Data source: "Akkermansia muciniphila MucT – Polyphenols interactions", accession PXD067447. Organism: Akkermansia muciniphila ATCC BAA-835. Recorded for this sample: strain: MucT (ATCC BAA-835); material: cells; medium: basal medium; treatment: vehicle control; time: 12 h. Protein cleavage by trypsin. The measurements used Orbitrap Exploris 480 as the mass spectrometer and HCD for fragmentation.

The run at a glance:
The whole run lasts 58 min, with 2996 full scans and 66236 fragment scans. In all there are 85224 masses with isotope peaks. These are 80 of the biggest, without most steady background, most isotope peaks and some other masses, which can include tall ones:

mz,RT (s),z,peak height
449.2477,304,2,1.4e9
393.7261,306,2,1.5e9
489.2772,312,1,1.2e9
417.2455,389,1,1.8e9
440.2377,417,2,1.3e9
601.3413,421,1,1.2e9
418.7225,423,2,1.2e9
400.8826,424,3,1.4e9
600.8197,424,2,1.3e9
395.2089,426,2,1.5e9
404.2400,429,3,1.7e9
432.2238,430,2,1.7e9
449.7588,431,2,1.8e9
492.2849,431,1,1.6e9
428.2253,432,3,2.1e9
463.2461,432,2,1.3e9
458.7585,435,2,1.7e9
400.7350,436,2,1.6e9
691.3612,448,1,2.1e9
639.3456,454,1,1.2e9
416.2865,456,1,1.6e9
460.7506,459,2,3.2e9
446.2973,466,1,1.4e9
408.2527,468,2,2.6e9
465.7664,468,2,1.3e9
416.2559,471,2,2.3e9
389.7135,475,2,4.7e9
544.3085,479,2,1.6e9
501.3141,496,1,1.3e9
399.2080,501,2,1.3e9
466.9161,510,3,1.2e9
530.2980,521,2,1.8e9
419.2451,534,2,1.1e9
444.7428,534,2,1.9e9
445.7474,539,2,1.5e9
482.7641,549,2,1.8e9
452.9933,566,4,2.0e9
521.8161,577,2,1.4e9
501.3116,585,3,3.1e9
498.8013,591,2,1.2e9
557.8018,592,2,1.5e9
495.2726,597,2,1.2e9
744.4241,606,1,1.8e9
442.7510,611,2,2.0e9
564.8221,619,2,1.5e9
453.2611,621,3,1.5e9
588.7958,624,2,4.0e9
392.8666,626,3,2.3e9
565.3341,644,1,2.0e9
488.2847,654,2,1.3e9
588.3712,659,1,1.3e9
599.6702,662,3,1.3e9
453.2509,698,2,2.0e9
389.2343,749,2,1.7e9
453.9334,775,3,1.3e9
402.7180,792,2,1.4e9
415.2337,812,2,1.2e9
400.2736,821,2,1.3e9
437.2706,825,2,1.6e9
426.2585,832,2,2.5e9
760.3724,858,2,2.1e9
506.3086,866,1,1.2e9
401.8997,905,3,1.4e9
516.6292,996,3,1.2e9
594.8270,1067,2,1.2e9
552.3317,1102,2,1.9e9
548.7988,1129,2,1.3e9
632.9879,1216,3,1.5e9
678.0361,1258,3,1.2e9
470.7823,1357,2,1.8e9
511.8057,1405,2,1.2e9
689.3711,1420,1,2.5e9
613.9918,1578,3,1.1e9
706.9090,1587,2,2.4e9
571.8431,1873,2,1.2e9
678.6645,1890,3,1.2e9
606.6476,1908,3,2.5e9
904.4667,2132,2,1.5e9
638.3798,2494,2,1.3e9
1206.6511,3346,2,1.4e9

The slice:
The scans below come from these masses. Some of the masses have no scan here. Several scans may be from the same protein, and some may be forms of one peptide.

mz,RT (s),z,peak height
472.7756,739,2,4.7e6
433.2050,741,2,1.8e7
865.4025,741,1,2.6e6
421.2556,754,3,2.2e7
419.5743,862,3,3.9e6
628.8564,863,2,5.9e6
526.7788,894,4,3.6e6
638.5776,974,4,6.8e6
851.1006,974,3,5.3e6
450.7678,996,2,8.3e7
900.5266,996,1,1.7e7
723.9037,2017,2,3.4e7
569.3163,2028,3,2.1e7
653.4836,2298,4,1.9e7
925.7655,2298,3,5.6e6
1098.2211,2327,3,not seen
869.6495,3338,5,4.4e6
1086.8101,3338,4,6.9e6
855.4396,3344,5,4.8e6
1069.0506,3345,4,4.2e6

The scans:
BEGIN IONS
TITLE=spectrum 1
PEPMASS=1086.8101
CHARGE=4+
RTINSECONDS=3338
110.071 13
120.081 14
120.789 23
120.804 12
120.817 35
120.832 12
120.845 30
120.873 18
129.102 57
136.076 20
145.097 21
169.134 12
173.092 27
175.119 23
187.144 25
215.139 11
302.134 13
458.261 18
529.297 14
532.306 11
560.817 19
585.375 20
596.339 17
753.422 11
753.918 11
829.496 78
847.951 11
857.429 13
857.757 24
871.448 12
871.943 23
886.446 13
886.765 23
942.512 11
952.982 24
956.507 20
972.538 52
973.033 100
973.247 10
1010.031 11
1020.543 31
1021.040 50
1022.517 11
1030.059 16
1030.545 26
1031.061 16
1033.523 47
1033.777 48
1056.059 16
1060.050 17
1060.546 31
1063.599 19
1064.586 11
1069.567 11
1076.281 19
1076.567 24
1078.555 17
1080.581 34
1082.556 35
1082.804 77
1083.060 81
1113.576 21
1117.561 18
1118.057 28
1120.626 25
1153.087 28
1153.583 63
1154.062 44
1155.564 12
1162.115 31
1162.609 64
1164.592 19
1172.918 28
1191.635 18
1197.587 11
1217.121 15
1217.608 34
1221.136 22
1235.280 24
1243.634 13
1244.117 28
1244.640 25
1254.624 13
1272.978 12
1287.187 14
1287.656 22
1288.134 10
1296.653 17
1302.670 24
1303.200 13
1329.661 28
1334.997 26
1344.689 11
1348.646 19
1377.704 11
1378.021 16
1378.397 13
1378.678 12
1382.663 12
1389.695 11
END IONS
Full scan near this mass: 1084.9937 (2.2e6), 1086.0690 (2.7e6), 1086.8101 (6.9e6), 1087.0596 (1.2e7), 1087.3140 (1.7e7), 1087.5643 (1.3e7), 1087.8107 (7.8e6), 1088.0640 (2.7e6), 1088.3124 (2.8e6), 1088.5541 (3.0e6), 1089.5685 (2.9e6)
Proposed peptide: TLKDAINEALRYWISHQADTLYC(+71.04)FGTAAGPHPFPTLVR (confidence 35%)
From: Tryptophan synthase beta chain (trpB, B2ULG9), if the peptide is right
Interpreted peaks: 1083.060: prec-NH3++++ M+2, 829.496: y7+, 1082.804: prec-NH3++++ M+1, 1153.583: y21++ M+1, 1021.040: b17++ M+1, 1082.556: prec-NH3++++, 1060.546: y19++ M+1, 1020.543: b17++, 1153.087: y21++, 1118.057: y20++ M+1, 1120.626: y10+, 187.144: a2+, 857.757: y23+++ M+1, 952.982: y17++, 871.943: y16++ M+1, 175.119: y1+, 1113.576: b19++, 136.076: Y immonium, 956.507: b9+, 585.375: y5+, 560.817: y10++, 1063.599: y9+, 458.261: b4+, 1117.561: y20++, 1060.050: y19++, 596.339: y11++, 1056.059: b18++, 1217.121: y22++, 120.081: F immonium, 529.297: b5+, 886.446: y24+++, 857.429: y23+++, 110.071: H immonium, 871.448: y16++, 1155.564: b20-NH3++, 532.306: y9++, 215.139: b2+

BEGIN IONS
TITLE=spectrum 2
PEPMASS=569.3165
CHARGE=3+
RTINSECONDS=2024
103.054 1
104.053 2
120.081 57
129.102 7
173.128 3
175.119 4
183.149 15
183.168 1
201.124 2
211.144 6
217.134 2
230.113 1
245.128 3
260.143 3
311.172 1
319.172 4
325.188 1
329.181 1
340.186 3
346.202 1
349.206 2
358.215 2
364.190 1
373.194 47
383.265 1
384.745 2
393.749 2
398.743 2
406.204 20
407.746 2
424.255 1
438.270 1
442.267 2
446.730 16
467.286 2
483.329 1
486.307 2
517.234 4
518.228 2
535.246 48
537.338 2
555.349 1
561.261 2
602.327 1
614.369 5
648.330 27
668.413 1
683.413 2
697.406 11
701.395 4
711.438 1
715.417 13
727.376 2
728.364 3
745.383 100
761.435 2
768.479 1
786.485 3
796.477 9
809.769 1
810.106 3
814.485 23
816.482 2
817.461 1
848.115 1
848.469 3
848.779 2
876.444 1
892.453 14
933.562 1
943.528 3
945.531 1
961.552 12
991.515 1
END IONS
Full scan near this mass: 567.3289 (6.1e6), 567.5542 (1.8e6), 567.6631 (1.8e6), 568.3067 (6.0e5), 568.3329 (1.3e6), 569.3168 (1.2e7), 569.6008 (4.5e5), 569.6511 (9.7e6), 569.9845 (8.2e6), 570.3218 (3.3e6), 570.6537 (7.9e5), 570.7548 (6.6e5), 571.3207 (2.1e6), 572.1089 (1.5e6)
Proposed peptide: MKLLGATVFPIESGSR (confidence 99%)
From: Tryptophan synthase beta chain (trpB, B2ULG9)
Interpreted peaks: 745.383: y7+, 120.081: F immonium, 535.246: y5+, 373.194: y7++, 648.330: y6+, 814.485: b8+, 406.204: y4+, 446.730: y8++, 183.149: internal-PI-CO, 892.453: y8+, 715.417: b7+, 961.552: b9+, 697.406: b7-H2O+, 796.477: b8-H2O+, 211.144: internal-PI, 614.369: b6+, 319.172: y3+, 517.234: y5-H2O+, 175.119: y1+, 340.186: internal-PIE, 260.143: b2+, 786.485: a8+, 728.364: y7-NH3+, 245.128: internal-FP, 173.128: internal-TV-CO, 727.376: y7-H2O+, 104.053: M immonium, 486.307: b4+, 349.206: b7-H2O++, 201.124: internal-TV, 217.134: internal-FP-CO, 358.215: b7++, 398.743: b8-H2O++, 407.746: b8++, 991.515: y9+, 364.190: y7-H2O++, 933.562: a9+, 230.113: internal-GAT, 329.181: internal-GATV

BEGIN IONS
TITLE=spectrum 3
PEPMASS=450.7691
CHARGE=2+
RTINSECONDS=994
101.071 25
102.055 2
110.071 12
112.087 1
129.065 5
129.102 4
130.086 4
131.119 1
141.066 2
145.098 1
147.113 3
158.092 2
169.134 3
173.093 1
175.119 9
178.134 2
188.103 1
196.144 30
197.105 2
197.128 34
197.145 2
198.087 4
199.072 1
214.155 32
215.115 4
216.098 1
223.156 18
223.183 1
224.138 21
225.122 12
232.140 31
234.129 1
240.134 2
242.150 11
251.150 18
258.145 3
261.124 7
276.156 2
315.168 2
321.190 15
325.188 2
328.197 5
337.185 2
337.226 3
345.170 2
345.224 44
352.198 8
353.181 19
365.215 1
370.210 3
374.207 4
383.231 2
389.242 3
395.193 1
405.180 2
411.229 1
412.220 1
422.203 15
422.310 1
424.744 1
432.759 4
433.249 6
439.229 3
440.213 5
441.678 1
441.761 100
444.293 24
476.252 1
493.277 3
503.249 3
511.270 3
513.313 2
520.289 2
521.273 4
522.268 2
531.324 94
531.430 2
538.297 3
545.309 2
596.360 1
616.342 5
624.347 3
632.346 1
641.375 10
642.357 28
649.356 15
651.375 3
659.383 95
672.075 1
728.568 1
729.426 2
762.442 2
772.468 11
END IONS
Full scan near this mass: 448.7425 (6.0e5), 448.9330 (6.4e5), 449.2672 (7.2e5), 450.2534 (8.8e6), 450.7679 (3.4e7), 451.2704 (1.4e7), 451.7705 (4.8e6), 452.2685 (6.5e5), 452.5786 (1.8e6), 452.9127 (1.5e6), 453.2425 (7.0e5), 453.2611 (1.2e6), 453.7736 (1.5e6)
Proposed peptide: QLQSVIGR (confidence 99%)
From: Tryptophan synthase beta chain (trpB, B2ULG9)
Interpreted peaks: 441.761: prec-H2O++, 659.383: y6+, 531.324: y5+, 345.224: y3+, 214.155: a2+, 232.140: y2+, 642.357: y6-NH3+, 101.071: a1+, 444.293: y4+, 224.138: b2-H2O+, 353.181: b3-NH3+, 321.190: y6-H2O++, 225.122: b2-NH3+, 772.468: y7+, 242.150: b2+, 641.375: y6-H2O+, 175.119: y1+, 352.198: b3-H2O+, 440.213: b4-NH3+, 328.197: y3-NH3+, 198.087: internal-QS-H2O, 215.115: y2-NH3+, 370.210: b3+, 538.297: b5-H2O+, 439.229: b4-H2O+, 315.168: internal-QSV, 513.313: y5-H2O+, 158.092: y1-NH3+, 112.087: R-NH3 immonium, 216.098: internal-QS, 188.103: internal-QS-CO
Further peaks fit a co-eluting peptide: HLPYIEK/2 at m/z 450.25, with 147.113: y1+, 251.150: b2+, 276.156: y2+, 389.242: y3+, 511.270: b4+, 624.347: b5+, 649.356: y5+, 762.442: y6+

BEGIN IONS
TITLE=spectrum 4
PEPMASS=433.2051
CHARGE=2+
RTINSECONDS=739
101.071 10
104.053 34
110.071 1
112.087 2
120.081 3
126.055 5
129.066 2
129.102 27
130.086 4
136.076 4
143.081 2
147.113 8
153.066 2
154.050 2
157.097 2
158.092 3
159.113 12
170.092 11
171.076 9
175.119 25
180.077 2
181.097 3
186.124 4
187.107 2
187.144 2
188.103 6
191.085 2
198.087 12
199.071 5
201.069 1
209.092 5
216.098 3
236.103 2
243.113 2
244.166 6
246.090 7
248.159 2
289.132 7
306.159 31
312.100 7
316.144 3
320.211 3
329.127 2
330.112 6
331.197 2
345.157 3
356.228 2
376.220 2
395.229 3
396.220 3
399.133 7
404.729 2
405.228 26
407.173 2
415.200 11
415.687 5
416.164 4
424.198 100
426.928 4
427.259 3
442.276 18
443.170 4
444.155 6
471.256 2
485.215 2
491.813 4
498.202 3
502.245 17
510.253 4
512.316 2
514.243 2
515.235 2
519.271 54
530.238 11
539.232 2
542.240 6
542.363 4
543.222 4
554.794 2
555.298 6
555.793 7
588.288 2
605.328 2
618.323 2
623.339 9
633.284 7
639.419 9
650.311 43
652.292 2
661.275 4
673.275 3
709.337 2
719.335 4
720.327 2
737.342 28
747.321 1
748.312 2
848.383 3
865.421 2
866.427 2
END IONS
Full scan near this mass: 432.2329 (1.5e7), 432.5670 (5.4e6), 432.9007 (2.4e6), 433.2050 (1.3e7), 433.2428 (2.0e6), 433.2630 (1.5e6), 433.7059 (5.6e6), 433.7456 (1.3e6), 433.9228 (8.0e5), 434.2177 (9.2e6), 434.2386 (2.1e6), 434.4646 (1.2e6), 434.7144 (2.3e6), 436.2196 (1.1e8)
Proposed peptide: QSMNVMR (confidence 99%)
From: Tryptophan synthase beta chain (trpB, B2ULG9)
Interpreted peaks: 424.198: prec-H2O++, 519.271: y4+, 650.311: y5+, 104.053: M immonium, 306.159: y2+, 737.342: y6+, 405.228: y3+, 175.119: y1+, 502.245: y4-NH3+, 198.087: b2-H2O+, 101.071: a1+, 633.284: y5-NH3+, 246.090: internal-MN, 289.132: y2-NH3+, 330.112: b3-NH3+, 444.155: b4-NH3+, 542.240: b5-H2O+, 188.103: a2+, 199.071: b2-NH3+, 543.222: b5-NH3+, 443.170: b4-H2O+, 719.335: y6-H2O+, 216.098: b2+, 158.092: y1-NH3+, 673.275: b6-H2O+, 345.157: internal-MNV, 112.087: R-NH3 immonium, 329.127: b3-H2O+
Further peaks fit a co-eluting peptide: GGKLDFTK/2 at m/z 433.24, with 147.113: y1+, 248.159: y2+, 356.228: b4+, 395.229: y3+, 471.256: b5+, 510.253: y4+, 618.323: b6+, 623.339: y5+

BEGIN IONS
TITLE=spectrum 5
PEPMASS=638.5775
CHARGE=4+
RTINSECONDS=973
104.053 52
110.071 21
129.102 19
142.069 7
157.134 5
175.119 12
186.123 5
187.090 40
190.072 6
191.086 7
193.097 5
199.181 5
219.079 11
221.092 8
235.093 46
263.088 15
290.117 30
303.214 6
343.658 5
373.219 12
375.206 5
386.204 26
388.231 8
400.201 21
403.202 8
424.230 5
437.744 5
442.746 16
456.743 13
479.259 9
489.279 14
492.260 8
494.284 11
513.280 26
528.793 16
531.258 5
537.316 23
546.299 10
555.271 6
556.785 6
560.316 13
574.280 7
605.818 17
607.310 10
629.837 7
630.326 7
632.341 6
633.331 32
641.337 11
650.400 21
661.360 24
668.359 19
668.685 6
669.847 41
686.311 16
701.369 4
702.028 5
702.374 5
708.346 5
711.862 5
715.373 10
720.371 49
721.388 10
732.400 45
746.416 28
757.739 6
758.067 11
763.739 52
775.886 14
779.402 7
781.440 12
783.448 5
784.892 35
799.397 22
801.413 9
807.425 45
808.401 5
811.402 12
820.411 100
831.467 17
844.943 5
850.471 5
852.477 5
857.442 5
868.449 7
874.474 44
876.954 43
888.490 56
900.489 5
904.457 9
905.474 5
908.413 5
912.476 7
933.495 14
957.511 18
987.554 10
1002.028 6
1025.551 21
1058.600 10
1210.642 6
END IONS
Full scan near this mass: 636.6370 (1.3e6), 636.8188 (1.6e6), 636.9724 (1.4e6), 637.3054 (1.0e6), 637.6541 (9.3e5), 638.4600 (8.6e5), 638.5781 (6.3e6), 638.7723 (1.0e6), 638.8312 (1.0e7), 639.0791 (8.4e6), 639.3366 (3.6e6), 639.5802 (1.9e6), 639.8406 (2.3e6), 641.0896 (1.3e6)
Proposed peptide: MMGKTHLIAETGAGQHGVATATAAAR (confidence 99%)
From: Tryptophan synthase beta chain (trpB, B2ULG9)
Interpreted peaks: 820.411: y18++, 888.490: y10+, 763.739: y24+++, 104.053: M immonium, 720.371: y16++, 235.093: a2+, 732.400: y8+, 807.425: y25+++, 876.954: y19++, 669.847: y15++, 784.892: y17++, 513.280: y11++, 661.360: y7+, 799.397: b7+, 110.071: H immonium, 400.201: b7++, 1025.551: y11+, 668.359: y21+++, 605.818: y13++, 831.467: y9+, 686.311: b6+, 263.088: b2+, 489.279: y5+, 933.495: y20++, 775.886: y17-H2O++, 456.743: b8++, 560.316: y6+, 175.119: y1+, 811.402: y18-H2O++, 641.337: y14++, 715.373: y8-NH3+, 607.310: b11++, 388.231: y4+, 492.260: b9++, 868.449: y19-NH3++, 912.476: b8+, 574.280: b17+++, 1002.028: y21++, 556.785: b10++, 555.271: b16+++, 711.862: y16-NH3++, 424.230: internal-GKTH, 186.123: internal-GK, 702.028: y22+++, 343.658: b6++

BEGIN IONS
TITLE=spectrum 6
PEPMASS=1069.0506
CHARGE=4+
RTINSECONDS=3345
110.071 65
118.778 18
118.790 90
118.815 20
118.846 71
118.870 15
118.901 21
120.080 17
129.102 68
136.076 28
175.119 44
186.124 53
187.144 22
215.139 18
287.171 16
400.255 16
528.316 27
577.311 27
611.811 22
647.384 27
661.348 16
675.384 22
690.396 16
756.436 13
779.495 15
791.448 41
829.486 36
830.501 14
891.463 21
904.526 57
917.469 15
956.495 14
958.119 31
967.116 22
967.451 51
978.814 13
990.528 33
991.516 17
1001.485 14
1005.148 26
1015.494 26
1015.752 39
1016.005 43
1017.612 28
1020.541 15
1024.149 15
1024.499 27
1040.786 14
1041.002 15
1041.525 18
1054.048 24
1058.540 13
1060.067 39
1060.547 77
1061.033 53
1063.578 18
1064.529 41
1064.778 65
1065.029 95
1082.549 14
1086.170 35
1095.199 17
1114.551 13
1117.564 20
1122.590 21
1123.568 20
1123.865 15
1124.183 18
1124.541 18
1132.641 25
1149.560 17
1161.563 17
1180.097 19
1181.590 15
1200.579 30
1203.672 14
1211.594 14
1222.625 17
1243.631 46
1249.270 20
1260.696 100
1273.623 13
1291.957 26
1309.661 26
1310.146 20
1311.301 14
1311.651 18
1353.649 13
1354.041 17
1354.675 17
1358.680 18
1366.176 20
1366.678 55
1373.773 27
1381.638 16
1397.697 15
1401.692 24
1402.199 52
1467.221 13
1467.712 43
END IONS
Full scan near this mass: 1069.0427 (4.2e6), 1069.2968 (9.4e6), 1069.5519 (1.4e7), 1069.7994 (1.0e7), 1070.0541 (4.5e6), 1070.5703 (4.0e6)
Proposed peptide: TLKDAINEALRYWISHQADTLYCFGTAAGPHPFPTLVR (confidence 60%)
From: Tryptophan synthase beta chain (trpB, B2ULG9), if the peptide is right
Interpreted peaks: 1065.029: prec-NH3++++ M+1, 110.071: H immonium, 1064.778: prec-NH3++++, 175.119: y1+, 1016.005: y19-NH3++, 1064.529: prec-H2O++++, 829.486: y7+, 136.076: Y immonium, 187.144: a2+, 1117.564: y21++, 215.139: b2+, 120.080: F immonium, 917.469: y17++, 1181.590: y22++, 1020.541: b17++, 956.495: b9+, 1353.649: b23++, 756.436: b7+

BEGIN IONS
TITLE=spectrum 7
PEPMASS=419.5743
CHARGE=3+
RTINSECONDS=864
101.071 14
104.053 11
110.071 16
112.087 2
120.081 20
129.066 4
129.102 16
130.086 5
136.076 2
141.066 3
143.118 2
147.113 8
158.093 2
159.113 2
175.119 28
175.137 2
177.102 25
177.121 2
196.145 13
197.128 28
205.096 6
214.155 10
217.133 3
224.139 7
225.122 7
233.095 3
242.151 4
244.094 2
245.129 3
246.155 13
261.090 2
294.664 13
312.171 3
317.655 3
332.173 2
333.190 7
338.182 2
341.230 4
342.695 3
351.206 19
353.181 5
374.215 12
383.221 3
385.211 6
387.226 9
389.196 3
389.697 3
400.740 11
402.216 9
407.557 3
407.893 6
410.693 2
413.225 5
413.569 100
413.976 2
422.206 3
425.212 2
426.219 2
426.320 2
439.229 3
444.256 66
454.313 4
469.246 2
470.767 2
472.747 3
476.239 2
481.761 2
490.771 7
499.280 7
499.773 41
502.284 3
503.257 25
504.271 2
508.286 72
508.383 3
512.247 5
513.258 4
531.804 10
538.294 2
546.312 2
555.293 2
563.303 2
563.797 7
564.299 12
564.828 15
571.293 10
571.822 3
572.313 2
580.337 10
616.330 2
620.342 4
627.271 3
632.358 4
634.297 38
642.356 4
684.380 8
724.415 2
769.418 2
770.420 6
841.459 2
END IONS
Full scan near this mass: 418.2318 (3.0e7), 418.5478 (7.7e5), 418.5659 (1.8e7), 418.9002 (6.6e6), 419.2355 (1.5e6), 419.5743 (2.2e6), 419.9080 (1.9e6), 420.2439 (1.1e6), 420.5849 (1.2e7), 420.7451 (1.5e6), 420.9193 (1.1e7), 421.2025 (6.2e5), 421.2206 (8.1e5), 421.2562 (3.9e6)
Proposed peptide: QLQSVIGREAR (confidence 99%)
From: Tryptophan synthase beta chain (trpB, B2ULG9)
Interpreted peaks: 413.569: prec-H2O+++, 508.286: y9++, 444.256: y8++, 499.773: y9-NH3++, 175.119: y1+, 351.206: y6++, 564.828: y10++, 101.071: a1+, 294.664: y5++, 246.155: y2+, 400.740: y7++, 571.293: y5-NH3+, 214.155: a2+, 684.380: y6-NH3+, 499.280: y9-H2O++, 224.139: b2-H2O+, 225.122: b2-NH3+, 353.181: b3-NH3+, 242.151: b2+, 342.695: y6-NH3++, 439.229: b4-H2O+, 158.093: y1-NH3+, 538.294: b5-H2O+, 112.087: R-NH3 immonium

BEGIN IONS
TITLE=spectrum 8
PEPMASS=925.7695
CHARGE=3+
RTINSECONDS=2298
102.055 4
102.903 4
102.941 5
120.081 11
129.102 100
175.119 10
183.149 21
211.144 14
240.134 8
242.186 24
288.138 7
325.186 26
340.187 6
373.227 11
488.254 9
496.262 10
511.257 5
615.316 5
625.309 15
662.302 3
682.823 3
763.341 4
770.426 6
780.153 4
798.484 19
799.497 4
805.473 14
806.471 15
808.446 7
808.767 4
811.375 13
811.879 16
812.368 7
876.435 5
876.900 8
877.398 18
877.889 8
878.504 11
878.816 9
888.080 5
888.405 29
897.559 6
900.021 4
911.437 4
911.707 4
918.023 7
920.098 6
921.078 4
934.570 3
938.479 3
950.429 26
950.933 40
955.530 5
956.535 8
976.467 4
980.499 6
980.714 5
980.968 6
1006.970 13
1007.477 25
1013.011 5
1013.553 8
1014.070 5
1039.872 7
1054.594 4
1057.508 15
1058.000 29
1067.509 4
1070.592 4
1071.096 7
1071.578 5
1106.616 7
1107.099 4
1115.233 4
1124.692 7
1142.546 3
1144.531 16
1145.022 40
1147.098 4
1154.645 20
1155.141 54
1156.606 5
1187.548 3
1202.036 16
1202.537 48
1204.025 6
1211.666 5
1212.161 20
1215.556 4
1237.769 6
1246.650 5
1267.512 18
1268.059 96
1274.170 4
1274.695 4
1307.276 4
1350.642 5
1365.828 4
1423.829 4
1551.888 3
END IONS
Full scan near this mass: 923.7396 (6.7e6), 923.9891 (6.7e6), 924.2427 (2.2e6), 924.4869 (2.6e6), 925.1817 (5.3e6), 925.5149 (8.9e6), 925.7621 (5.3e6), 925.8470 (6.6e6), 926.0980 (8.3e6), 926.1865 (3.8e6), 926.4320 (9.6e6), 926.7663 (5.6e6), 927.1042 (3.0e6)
Proposed peptide: LKMDC(+71.04)TIFMGAEDVERQSMNVMR (confidence 90%)
From: Tryptophan synthase beta chain (trpB, B2ULG9)
Interpreted peaks: 1145.022: y19++ M+1, 950.933: y16++ M+1, 950.429: y16++, 1007.477: y17++ M+1, 242.186: b2+, 877.398: y15++ M+1, 1144.531: y19++, 811.879: y14++ M+1, 1202.036: y20++, 1057.508: y18++, 625.309: y10++, 1006.970: y17++, 811.375: y14++, 120.081: F immonium, 373.227: b3+, 175.119: y1+, 488.254: b4+, 876.900: y15++, 877.889: b15++, 920.098: prec-NH3+++, 876.435: b7+, 511.257: y8++, 102.055: E immonium, 763.341: b6+, 662.302: b5+, 682.823: y11++

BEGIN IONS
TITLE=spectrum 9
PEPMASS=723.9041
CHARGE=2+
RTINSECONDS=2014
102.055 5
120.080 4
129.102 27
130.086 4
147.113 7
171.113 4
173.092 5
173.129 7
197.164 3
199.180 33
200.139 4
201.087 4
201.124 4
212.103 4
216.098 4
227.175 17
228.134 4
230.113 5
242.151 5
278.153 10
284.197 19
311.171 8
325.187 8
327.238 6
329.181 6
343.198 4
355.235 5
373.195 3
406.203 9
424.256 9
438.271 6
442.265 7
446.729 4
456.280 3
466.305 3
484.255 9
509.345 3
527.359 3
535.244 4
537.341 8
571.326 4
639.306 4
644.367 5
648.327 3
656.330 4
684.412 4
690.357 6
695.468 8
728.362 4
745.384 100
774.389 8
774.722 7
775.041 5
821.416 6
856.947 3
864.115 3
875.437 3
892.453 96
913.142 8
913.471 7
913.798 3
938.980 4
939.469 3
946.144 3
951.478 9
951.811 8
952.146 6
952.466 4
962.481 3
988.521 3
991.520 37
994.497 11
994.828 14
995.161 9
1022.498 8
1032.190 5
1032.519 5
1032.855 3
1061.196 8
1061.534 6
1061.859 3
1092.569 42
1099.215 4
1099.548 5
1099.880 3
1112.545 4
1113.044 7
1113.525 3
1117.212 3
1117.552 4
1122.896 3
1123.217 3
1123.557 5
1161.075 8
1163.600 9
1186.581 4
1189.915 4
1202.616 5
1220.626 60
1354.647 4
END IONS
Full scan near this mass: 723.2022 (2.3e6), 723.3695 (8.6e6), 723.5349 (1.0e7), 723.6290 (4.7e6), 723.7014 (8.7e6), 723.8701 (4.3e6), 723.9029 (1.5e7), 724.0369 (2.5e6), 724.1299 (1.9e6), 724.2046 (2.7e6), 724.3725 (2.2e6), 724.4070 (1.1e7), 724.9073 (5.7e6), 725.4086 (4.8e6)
Against scan 2, this peptide measures about 259.13 Da lighter. Shared peaks include that scan's y4+, y5+, y6+, y7+, y7++, y8+, y8++ and y9+. Moved by the same mass: that scan's b4+ to 227.175 (b2+ here), b6+ to 355.235 (b4+ here), b7+ to 456.280 (b5+ here).
Proposed peptide: LLGATVFPIESGSR (confidence 99%)
From: Tryptophan synthase beta chain (trpB, B2ULG9)
Interpreted peaks: 745.384: y7+, 892.453: y8+, 1220.626: y12+, 1092.569: y10+, 991.520: y9+, 199.180: a2+, 284.197: b3+, 227.175: b2+, 1163.600: y11+, 406.203: y4+, 537.341: b6-H2O+, 173.129: internal-TV-CO, 329.181: internal-GATV, 327.238: a4+, 438.271: b5-H2O+, 1202.616: y12-H2O+, 173.092: internal-AT, 230.113: internal-GAT, 355.235: b4+, 242.151: internal-LGA, 102.055: E immonium, 446.729: y8++, 120.080: F immonium, 212.103: internal-GAT-H2O, 535.244: y5+, 171.113: internal-LG, 684.412: b7-H2O+, 201.124: internal-TV, 728.362: y7-NH3+, 343.198: internal-LGAT, 456.280: b5+, 648.327: y6+, 373.195: y7++

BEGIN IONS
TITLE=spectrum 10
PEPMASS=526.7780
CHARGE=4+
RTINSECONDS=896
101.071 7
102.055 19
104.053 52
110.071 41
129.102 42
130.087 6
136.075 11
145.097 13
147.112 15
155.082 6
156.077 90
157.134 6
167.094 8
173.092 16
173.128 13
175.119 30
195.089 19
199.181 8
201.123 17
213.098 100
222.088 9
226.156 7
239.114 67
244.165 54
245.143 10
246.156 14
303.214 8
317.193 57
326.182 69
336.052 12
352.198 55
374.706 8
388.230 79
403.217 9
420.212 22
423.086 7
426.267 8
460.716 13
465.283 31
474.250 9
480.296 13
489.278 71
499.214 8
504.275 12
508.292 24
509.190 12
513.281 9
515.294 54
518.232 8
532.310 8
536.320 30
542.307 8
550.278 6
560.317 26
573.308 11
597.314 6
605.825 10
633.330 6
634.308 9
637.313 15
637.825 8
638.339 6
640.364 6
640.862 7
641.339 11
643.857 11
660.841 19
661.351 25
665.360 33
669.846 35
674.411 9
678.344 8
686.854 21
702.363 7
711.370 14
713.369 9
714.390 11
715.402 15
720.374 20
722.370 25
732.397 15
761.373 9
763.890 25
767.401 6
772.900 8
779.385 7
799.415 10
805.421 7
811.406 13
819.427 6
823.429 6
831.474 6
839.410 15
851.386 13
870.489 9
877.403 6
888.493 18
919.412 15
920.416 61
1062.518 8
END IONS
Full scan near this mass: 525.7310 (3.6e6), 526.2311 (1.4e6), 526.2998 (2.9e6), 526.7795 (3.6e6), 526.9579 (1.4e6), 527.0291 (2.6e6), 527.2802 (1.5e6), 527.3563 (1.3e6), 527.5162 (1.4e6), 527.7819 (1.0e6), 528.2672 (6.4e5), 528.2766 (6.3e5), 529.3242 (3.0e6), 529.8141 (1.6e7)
Against scan 5, this peptide measures about 447.20 Da lighter. Shared peaks include scan 5's y8+, y9+, y10+, y11++, y13++, y14++, y15++ and y16++. Moved by the same mass: that scan's b6+ to 239.114 (b2+ here), b7+ to 352.198 (b3+ here), b8+ to 465.283 (b4+ here).
Proposed peptide: THLIAETGAGQHGVATATAAAR (confidence 99%)
From: Tryptophan synthase beta chain (trpB, B2ULG9)
Interpreted peaks: 388.230: y4+, 489.278: y5+, 239.114: b2+, 317.193: y3+, 352.198: b3+, 110.071: H immonium, 669.846: y15++, 665.360: b6+, 465.283: b4+, 175.119: y1+, 536.320: b5+, 560.317: y6+, 763.890: b16-H2O++, 722.370: b15++, 686.854: b14++, 720.374: y16++, 102.055: E immonium, 660.841: y15-H2O++, 195.089: internal-HG, 888.493: y10+, 173.092: internal-AT, 637.313: b13++, 732.397: y8+, 711.370: y16-H2O++, 246.156: y2+, 811.406: y18-H2O++, 145.097: internal-AT-CO, 504.275: y11-H2O++, 641.339: y14++, 714.390: y8-H2O+, 605.825: y13++, 799.415: b17-H2O++, 245.143: y5++, 870.489: y10-H2O+, 713.369: b15-H2O++, 403.217: b8-H2O++, 513.281: y11++, 678.344: b14-NH3++, 542.307: y6-H2O+, 374.706: b7-H2O++, 772.900: b16++, 1062.518: b11-NH3+, 167.094: internal-HG-CO, 805.421: b8-H2O+, 101.071: Q immonium, 823.429: b8+, 597.314: y13-NH3++, 831.474: y9+, 155.082: internal-AT-H2O

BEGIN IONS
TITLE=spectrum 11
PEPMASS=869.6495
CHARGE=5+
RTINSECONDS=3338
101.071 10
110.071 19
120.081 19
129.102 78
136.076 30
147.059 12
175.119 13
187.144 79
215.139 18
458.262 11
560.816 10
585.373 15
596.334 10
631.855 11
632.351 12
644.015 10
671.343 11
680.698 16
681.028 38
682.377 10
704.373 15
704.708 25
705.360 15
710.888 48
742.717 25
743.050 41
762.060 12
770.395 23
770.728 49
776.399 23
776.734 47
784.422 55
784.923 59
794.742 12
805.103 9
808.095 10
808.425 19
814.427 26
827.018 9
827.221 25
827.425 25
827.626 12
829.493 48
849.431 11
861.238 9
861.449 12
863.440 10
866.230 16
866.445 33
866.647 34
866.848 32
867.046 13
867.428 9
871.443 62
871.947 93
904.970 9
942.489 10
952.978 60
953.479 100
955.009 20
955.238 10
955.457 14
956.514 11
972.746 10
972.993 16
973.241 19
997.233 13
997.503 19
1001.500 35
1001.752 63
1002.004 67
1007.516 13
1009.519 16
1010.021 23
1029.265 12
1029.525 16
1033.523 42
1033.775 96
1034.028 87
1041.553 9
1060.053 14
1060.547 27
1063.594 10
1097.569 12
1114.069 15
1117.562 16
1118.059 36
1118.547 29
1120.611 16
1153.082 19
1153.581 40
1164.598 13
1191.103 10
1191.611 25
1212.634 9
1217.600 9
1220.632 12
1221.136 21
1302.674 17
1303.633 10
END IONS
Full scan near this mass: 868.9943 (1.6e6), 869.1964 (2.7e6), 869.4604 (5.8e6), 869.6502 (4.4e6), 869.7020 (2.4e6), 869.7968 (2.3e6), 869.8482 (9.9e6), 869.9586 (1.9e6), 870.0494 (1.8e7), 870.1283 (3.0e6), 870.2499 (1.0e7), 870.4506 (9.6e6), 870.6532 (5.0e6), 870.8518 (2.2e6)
Proposed peptide: TLKDAINEALRYWISHQADTLYC(+71.04)FGTAAGPHPFPTLVR (confidence 90%)
From: Tryptophan synthase beta chain (trpB, B2ULG9)
Interpreted peaks: 953.479: y17++ M+1, 871.947: y16++ M+1, 187.144: a2+, 871.443: y16++, 952.978: y17++, 784.923: y15++ M+1, 784.422: y15++, 710.888: y14++, 829.493: y7+, 776.734: b20+++ M+1, 743.050: b19+++ M+1, 1153.581: y21++ M+1, 681.028: b17+++ M+1, 1118.059: y20++ M+1, 136.076: Y immonium, 1060.547: y19++ M+1, 704.708: b18+++ M+1, 742.717: b19+++, 776.399: b20+++, 1010.021: y18++ M+1, 1221.136: b21++ M+1, 1153.082: y21++, 110.071: H immonium, 120.081: F immonium, 215.139: b2+, 680.698: b17+++, 866.230: prec-NH3^5, 1117.562: y20++, 1009.519: y18++, 704.373: b18+++, 585.373: y5+, 1060.053: y19++, 175.119: y1+, 1220.632: b21++, 632.351: y12++ M+1, 956.514: b9+, 458.262: b4+, 849.431: y37^5, 631.855: y12++, 560.816: y10++, 596.334: y11++, 1063.594: y9+, 682.377: y13++, 101.071: Q immonium

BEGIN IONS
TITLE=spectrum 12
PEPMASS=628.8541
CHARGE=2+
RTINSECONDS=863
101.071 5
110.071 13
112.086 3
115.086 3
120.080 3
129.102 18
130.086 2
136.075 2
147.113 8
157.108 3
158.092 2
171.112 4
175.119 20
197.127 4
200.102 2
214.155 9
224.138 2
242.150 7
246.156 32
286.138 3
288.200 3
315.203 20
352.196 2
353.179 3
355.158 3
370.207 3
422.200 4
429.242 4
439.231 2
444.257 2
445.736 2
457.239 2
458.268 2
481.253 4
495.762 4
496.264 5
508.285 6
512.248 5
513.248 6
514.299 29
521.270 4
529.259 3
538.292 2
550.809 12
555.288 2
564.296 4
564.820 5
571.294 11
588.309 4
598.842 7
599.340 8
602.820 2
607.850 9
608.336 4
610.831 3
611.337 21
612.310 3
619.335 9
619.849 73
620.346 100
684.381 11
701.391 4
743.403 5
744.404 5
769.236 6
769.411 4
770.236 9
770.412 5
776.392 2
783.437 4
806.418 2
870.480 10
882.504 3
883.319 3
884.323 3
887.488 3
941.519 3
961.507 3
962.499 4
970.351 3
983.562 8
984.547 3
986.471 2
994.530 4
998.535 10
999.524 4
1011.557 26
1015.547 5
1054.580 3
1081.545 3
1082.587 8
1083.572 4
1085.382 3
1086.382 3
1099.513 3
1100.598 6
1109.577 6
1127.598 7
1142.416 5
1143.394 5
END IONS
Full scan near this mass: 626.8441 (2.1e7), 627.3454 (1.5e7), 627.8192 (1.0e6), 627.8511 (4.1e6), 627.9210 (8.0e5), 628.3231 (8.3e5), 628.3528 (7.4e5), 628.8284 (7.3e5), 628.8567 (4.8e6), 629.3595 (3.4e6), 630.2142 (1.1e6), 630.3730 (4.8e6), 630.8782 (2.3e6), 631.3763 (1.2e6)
The same neutral mass as scan 7, in a different charge state and at about the same time. Recurring here: that scan's b2+, y1+, y2+, y8++, y9++ and y10++.
Proposed peptide: QLQSVIGREAR (confidence 90%)
From: Tryptophan synthase beta chain (trpB, B2ULG9)
Interpreted peaks: 620.346: prec-NH3++, 619.849: prec-H2O++, 246.156: y2+, 1011.557: b9+, 175.119: y1+, 571.294: y5-NH3+, 684.381: y6-NH3+, 870.480: y8-NH3+, 998.535: y9-NH3+, 214.155: a2+, 1082.587: b10+, 983.562: a9+, 242.150: b2+, 508.285: y9++, 564.820: y10++, 101.071: a1+, 1015.547: y9+, 783.437: y7-NH3+, 171.112: internal-IG, 429.242: a4+, 994.530: b9-NH3+, 112.086: R-NH3 immonium, 353.179: b3-NH3+, 887.488: y8+, 157.108: y1-H2O+, 882.504: b8+, 370.207: b3+, 158.092: y1-NH3+, 439.231: b4-H2O+, 352.196: b3-H2O+, 224.138: b2-H2O+, 538.292: b5-H2O+, 444.257: y8++, 457.239: b4+

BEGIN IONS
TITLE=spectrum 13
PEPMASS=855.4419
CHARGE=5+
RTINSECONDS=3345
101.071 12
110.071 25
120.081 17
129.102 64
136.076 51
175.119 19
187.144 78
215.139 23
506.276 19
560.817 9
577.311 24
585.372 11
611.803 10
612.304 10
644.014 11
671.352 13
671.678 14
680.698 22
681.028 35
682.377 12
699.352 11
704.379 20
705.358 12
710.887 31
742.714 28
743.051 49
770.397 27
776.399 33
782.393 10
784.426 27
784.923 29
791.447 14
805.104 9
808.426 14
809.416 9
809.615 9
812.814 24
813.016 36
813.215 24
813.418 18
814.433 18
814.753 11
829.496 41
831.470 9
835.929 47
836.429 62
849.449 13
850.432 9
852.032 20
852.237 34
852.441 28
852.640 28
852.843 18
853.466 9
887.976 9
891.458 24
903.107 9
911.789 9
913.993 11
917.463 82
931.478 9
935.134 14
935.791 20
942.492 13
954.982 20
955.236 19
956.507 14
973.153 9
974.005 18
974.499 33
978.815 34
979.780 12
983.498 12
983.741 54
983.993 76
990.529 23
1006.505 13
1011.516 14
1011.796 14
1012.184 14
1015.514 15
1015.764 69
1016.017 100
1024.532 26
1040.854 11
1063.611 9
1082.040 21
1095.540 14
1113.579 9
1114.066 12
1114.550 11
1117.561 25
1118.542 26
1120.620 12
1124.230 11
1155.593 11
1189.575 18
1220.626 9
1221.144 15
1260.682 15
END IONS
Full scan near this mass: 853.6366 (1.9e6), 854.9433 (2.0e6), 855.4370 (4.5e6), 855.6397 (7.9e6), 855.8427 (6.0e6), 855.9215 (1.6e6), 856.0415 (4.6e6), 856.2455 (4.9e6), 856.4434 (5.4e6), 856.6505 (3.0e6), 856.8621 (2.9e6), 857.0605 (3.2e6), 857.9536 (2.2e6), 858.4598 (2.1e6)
Compared with scan 11, the neutral mass is about 71.04 Da lighter. Recurring here: scan 11's y1+, y5+, y7+, y9+, y10++, y13++, y14++ and y15++. Shifted by that mass, divided by the ion's charge: scan 11's y16++ to 835.929, y17++ to 917.463, y18++ to 974.005, y19++ to 1024.532, y20++ to 1082.040.
Proposed peptide: TLKDAINEALRYWISHQADTLYCFGTAAGPHPFPTLVR (confidence 90%)
From: Tryptophan synthase beta chain (trpB, B2ULG9)
Interpreted peaks: 1016.017: y19-NH3++, 917.463: y17++, 187.144: a2+, 836.429: y16++ M+1, 136.076: Y immonium, 743.051: b19+++ M+1, 835.929: y16++, 829.496: y7+, 681.028: b17+++ M+1, 852.237: prec-NH3^5 M+1, 974.499: y18++ M+1, 776.399: b20+++, 710.887: y14++, 784.923: y15++ M+1, 852.640: prec-NH3^5 M+3, 742.714: b19+++, 852.441: prec-NH3^5 M+2, 784.426: y15++, 1024.532: y19++, 110.071: H immonium, 1117.561: y21++, 215.139: b2+, 680.698: b17+++, 1082.040: y20++, 704.379: b18+++, 852.032: prec-NH3^5, 175.119: y1+, 974.005: y18++, 120.081: F immonium, 1015.514: y19-H2O++, 1011.516: b17-H2O++, 956.507: b9+, 101.071: Q immonium, 682.377: y13++, 1120.620: y10+, 585.372: y5+, 1155.593: b20-NH3++, 1113.579: b19++, 887.976: b15++, 1220.626: b21++, 1063.611: y9+, 560.817: y10++

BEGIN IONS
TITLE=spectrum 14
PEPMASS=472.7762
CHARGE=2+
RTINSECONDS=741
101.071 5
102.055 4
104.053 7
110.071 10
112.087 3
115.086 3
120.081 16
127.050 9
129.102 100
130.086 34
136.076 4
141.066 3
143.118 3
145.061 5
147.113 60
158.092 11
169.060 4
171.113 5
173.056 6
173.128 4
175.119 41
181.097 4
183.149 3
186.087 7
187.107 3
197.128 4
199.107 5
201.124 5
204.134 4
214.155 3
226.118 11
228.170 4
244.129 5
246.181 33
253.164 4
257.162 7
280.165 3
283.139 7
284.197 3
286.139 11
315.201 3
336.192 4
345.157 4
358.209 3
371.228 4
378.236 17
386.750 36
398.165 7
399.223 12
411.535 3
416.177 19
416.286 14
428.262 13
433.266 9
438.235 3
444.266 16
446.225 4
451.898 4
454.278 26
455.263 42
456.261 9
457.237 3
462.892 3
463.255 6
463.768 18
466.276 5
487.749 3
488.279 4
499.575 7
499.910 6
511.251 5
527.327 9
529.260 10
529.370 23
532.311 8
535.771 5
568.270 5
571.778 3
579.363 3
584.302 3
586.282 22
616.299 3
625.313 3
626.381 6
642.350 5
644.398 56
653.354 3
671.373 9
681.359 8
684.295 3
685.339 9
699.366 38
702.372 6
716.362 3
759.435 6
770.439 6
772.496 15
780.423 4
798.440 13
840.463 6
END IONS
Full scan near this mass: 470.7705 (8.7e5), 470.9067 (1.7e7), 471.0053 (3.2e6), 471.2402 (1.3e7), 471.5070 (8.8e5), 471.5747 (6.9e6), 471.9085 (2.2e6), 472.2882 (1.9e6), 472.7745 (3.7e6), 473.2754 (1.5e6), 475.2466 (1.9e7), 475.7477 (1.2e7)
Proposed peptide: GDKDLGIVK (confidence 99%)
From: Tryptophan synthase beta chain (trpB, B2ULG9)
Interpreted peaks: 129.102: y1-H2O+, 147.113: y1+, 644.398: y6+, 699.366: b7+, 386.750: y7++, 130.086: y1-NH3+, 246.181: y2+, 529.370: y5+, 586.282: b6+, 416.177: b4+, 463.768: prec-H2O++, 378.236: y7-NH3++, 444.266: y8++, 772.496: y7+, 416.286: y4+, 798.440: b8+, 399.223: internal-DLGI, 286.139: internal-DLG, 529.260: b5+, 671.373: a7+, 681.359: b7-H2O+, 283.139: b3-H2O+, 398.165: b4-H2O+, 770.439: a8+, 626.381: y6-H2O+, 173.056: b2+, 511.251: b5-H2O+, 568.270: b6-H2O+, 244.129: internal-DK, 145.061: a2+, 171.113: internal-LG, 228.170: y2-H2O+, 780.423: b8-H2O+, 143.118: internal-LG-CO, 284.197: internal-LGI

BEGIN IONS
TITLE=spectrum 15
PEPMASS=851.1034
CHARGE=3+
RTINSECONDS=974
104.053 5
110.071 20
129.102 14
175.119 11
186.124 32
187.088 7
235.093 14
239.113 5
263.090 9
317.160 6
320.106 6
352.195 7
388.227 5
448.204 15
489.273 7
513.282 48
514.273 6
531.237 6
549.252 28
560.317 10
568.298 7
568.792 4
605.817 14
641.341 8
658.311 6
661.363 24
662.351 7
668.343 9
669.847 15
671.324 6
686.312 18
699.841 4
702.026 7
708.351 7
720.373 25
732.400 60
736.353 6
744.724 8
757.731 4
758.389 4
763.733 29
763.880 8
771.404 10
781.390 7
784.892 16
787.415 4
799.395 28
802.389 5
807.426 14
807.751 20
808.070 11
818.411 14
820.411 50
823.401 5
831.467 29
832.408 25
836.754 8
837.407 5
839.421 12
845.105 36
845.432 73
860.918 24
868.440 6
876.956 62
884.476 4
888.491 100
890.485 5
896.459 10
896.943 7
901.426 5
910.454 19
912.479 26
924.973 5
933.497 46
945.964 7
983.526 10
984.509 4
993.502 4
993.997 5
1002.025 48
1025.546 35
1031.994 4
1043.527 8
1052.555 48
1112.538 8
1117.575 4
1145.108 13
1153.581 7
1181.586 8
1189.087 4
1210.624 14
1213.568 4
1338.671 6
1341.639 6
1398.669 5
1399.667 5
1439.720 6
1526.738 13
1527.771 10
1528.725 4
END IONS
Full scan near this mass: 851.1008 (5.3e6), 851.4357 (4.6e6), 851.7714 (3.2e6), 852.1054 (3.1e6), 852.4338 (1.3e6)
Same neutral mass as scan 5, at another charge and at about the same time. The peaks in common include scan 5's y14++, y15++, y16++, y17++, y18++, y19++, y20++ and y21++.
Proposed peptide: MMGKTHLIAETGAGQHGVATATAAAR (confidence 99%)
From: Tryptophan synthase beta chain (trpB, B2ULG9)
Interpreted peaks: 888.491: y10+, 845.432: prec-NH3+++, 876.956: y19++, 732.400: y8+, 820.411: y18++, 1052.555: y22++, 513.282: y11++, 1002.025: y21++, 933.497: y20++, 845.105: prec-H2O+++, 1025.546: y11+, 186.124: internal-GK, 831.467: y9+, 799.395: b7+, 549.252: b5+, 912.479: b8+, 832.408: b16++, 720.373: y16++, 661.363: y7+, 860.918: b17++, 110.071: H immonium, 910.454: b18++, 686.312: b6+, 784.892: y17++, 448.204: b4+, 669.847: y15++, 605.817: y13++, 235.093: a2+, 1210.624: y13+, 1526.738: b15+, 1145.108: y24++, 175.119: y1+, 560.317: y6+, 771.404: a7+, 983.526: b9+, 263.090: b2+, 641.341: y14++, 1112.538: b10+, 763.880: b15++, 1043.527: y22-H2O++, 352.195: internal-THL, 489.273: y5+, 945.964: b19++, 781.390: b7-H2O+, 1153.581: b24++, 568.298: y12-H2O++, 658.311: a6+, 1341.639: b13+, 1439.720: y16+, 531.237: b5-H2O+, 671.324: b13++, 320.106: b3+, 1338.671: y15+, 868.440: y19-NH3++, 1399.667: b14+ M+1, 924.973: y20-NH3++, 993.997: y21-NH3++ M+1, 1398.669: b14+, 388.227: y4+, 239.113: internal-TH, 823.401: b16-H2O++, 104.053: M immonium, 1189.087: b25++, 1031.994: b21++, 699.841: b14++, 568.792: y12-NH3++, 993.502: y21-NH3++

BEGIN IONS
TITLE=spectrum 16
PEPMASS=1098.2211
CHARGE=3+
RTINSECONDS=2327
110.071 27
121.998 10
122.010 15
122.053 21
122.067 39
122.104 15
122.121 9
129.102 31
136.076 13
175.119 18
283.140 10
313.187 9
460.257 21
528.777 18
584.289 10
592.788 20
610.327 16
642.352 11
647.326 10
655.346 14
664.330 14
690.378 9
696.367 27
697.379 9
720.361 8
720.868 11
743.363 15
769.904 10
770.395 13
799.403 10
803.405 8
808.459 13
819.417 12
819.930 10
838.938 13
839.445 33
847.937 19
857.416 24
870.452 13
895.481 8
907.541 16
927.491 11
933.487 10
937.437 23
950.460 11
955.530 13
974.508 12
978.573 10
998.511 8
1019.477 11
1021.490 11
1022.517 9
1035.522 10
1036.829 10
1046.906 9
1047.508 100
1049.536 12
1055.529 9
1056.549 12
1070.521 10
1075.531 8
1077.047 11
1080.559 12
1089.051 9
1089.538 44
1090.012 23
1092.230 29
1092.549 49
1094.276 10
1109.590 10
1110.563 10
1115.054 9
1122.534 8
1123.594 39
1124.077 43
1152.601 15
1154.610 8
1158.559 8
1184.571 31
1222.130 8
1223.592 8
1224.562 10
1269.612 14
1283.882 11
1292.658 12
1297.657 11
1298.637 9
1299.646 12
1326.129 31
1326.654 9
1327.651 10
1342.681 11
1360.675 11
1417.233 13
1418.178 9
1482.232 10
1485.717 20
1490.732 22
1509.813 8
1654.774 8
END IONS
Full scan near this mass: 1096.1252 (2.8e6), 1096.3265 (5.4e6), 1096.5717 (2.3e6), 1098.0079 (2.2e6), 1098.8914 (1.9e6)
Proposed peptide: AGRLPDVVVAC(+71.04)VGGGSNAIGMLHPFVEDEGVR (confidence 70%)
From: Tryptophan synthase beta chain (trpB, B2ULG9), if the peptide is right
Interpreted peaks: 1047.508: y9+, 1092.549: prec-NH3+++, 1123.594: b23++, 1184.571: y10+, 1092.230: prec-H2O+++, 110.071: H immonium, 460.257: y4+, 1485.717: y13+, 592.788: y10++, 847.937: b18++, 175.119: y1+, 907.541: b9+, 610.327: b6+, 743.363: y13++, 1152.601: b11+, 838.938: b18-H2O++, 1417.233: b28++, 808.459: b8+, 1292.658: y25++, 1297.657: y11+, 1021.490: y20++, 950.460: y8+, 978.573: b10+, 1115.054: b23-NH3++, 895.481: b19-H2O++, 998.511: b21++, 1509.813: b16+, 803.405: y7+

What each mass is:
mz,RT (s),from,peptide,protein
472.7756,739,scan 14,GDKDLGIVK,trpB
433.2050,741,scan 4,QSMNVMR,trpB
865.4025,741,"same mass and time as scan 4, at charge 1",QSMNVMR,trpB
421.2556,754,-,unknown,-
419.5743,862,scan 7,QLQSVIGREAR,trpB
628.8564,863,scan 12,QLQSVIGREAR,trpB
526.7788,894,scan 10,THLIAETGAGQHGVATATAAAR,trpB
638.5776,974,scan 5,MMGKTHLIAETGAGQHGVATATAAAR,trpB
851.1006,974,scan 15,MMGKTHLIAETGAGQHGVATATAAAR,trpB
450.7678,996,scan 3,QLQSVIGR,trpB
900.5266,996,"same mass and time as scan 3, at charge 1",QLQSVIGR,trpB
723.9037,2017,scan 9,LLGATVFPIESGSR,trpB
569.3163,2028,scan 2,MKLLGATVFPIESGSR,trpB
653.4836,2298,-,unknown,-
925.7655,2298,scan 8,LKMDC(+71.04)TIFMGAEDVERQSMNVMR,trpB
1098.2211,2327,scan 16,AGRLPDVVVAC(+71.04)VGGGSNAIGMLHPFVEDEGVR (uncertain),"trpB, if the peptide is right"
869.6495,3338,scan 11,TLKDAINEALRYWISHQADTLYC(+71.04)FGTAAGPHPFPTLVR,trpB
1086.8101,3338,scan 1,TLKDAINEALRYWISHQADTLYC(+71.04)FGTAAGPHPFPTLVR (only a guess),"trpB, if the peptide is right"
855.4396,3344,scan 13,TLKDAINEALRYWISHQADTLYCFGTAAGPHPFPTLVR,trpB
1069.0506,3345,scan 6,TLKDAINEALRYWISHQADTLYCFGTAAGPHPFPTLVR (uncertain),"trpB, if the peptide is right"

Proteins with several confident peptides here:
- Scans 2, 3, 4, 5, 7, 8, 9, 10, 11, 12, 13, 14 and 15: 10 peptides of Tryptophan synthase beta chain (trpB, B2ULG9). These scans cover residues 98-211 and 377-385 of its 390 residues. Scans 1, 6 and 16 may belong here too.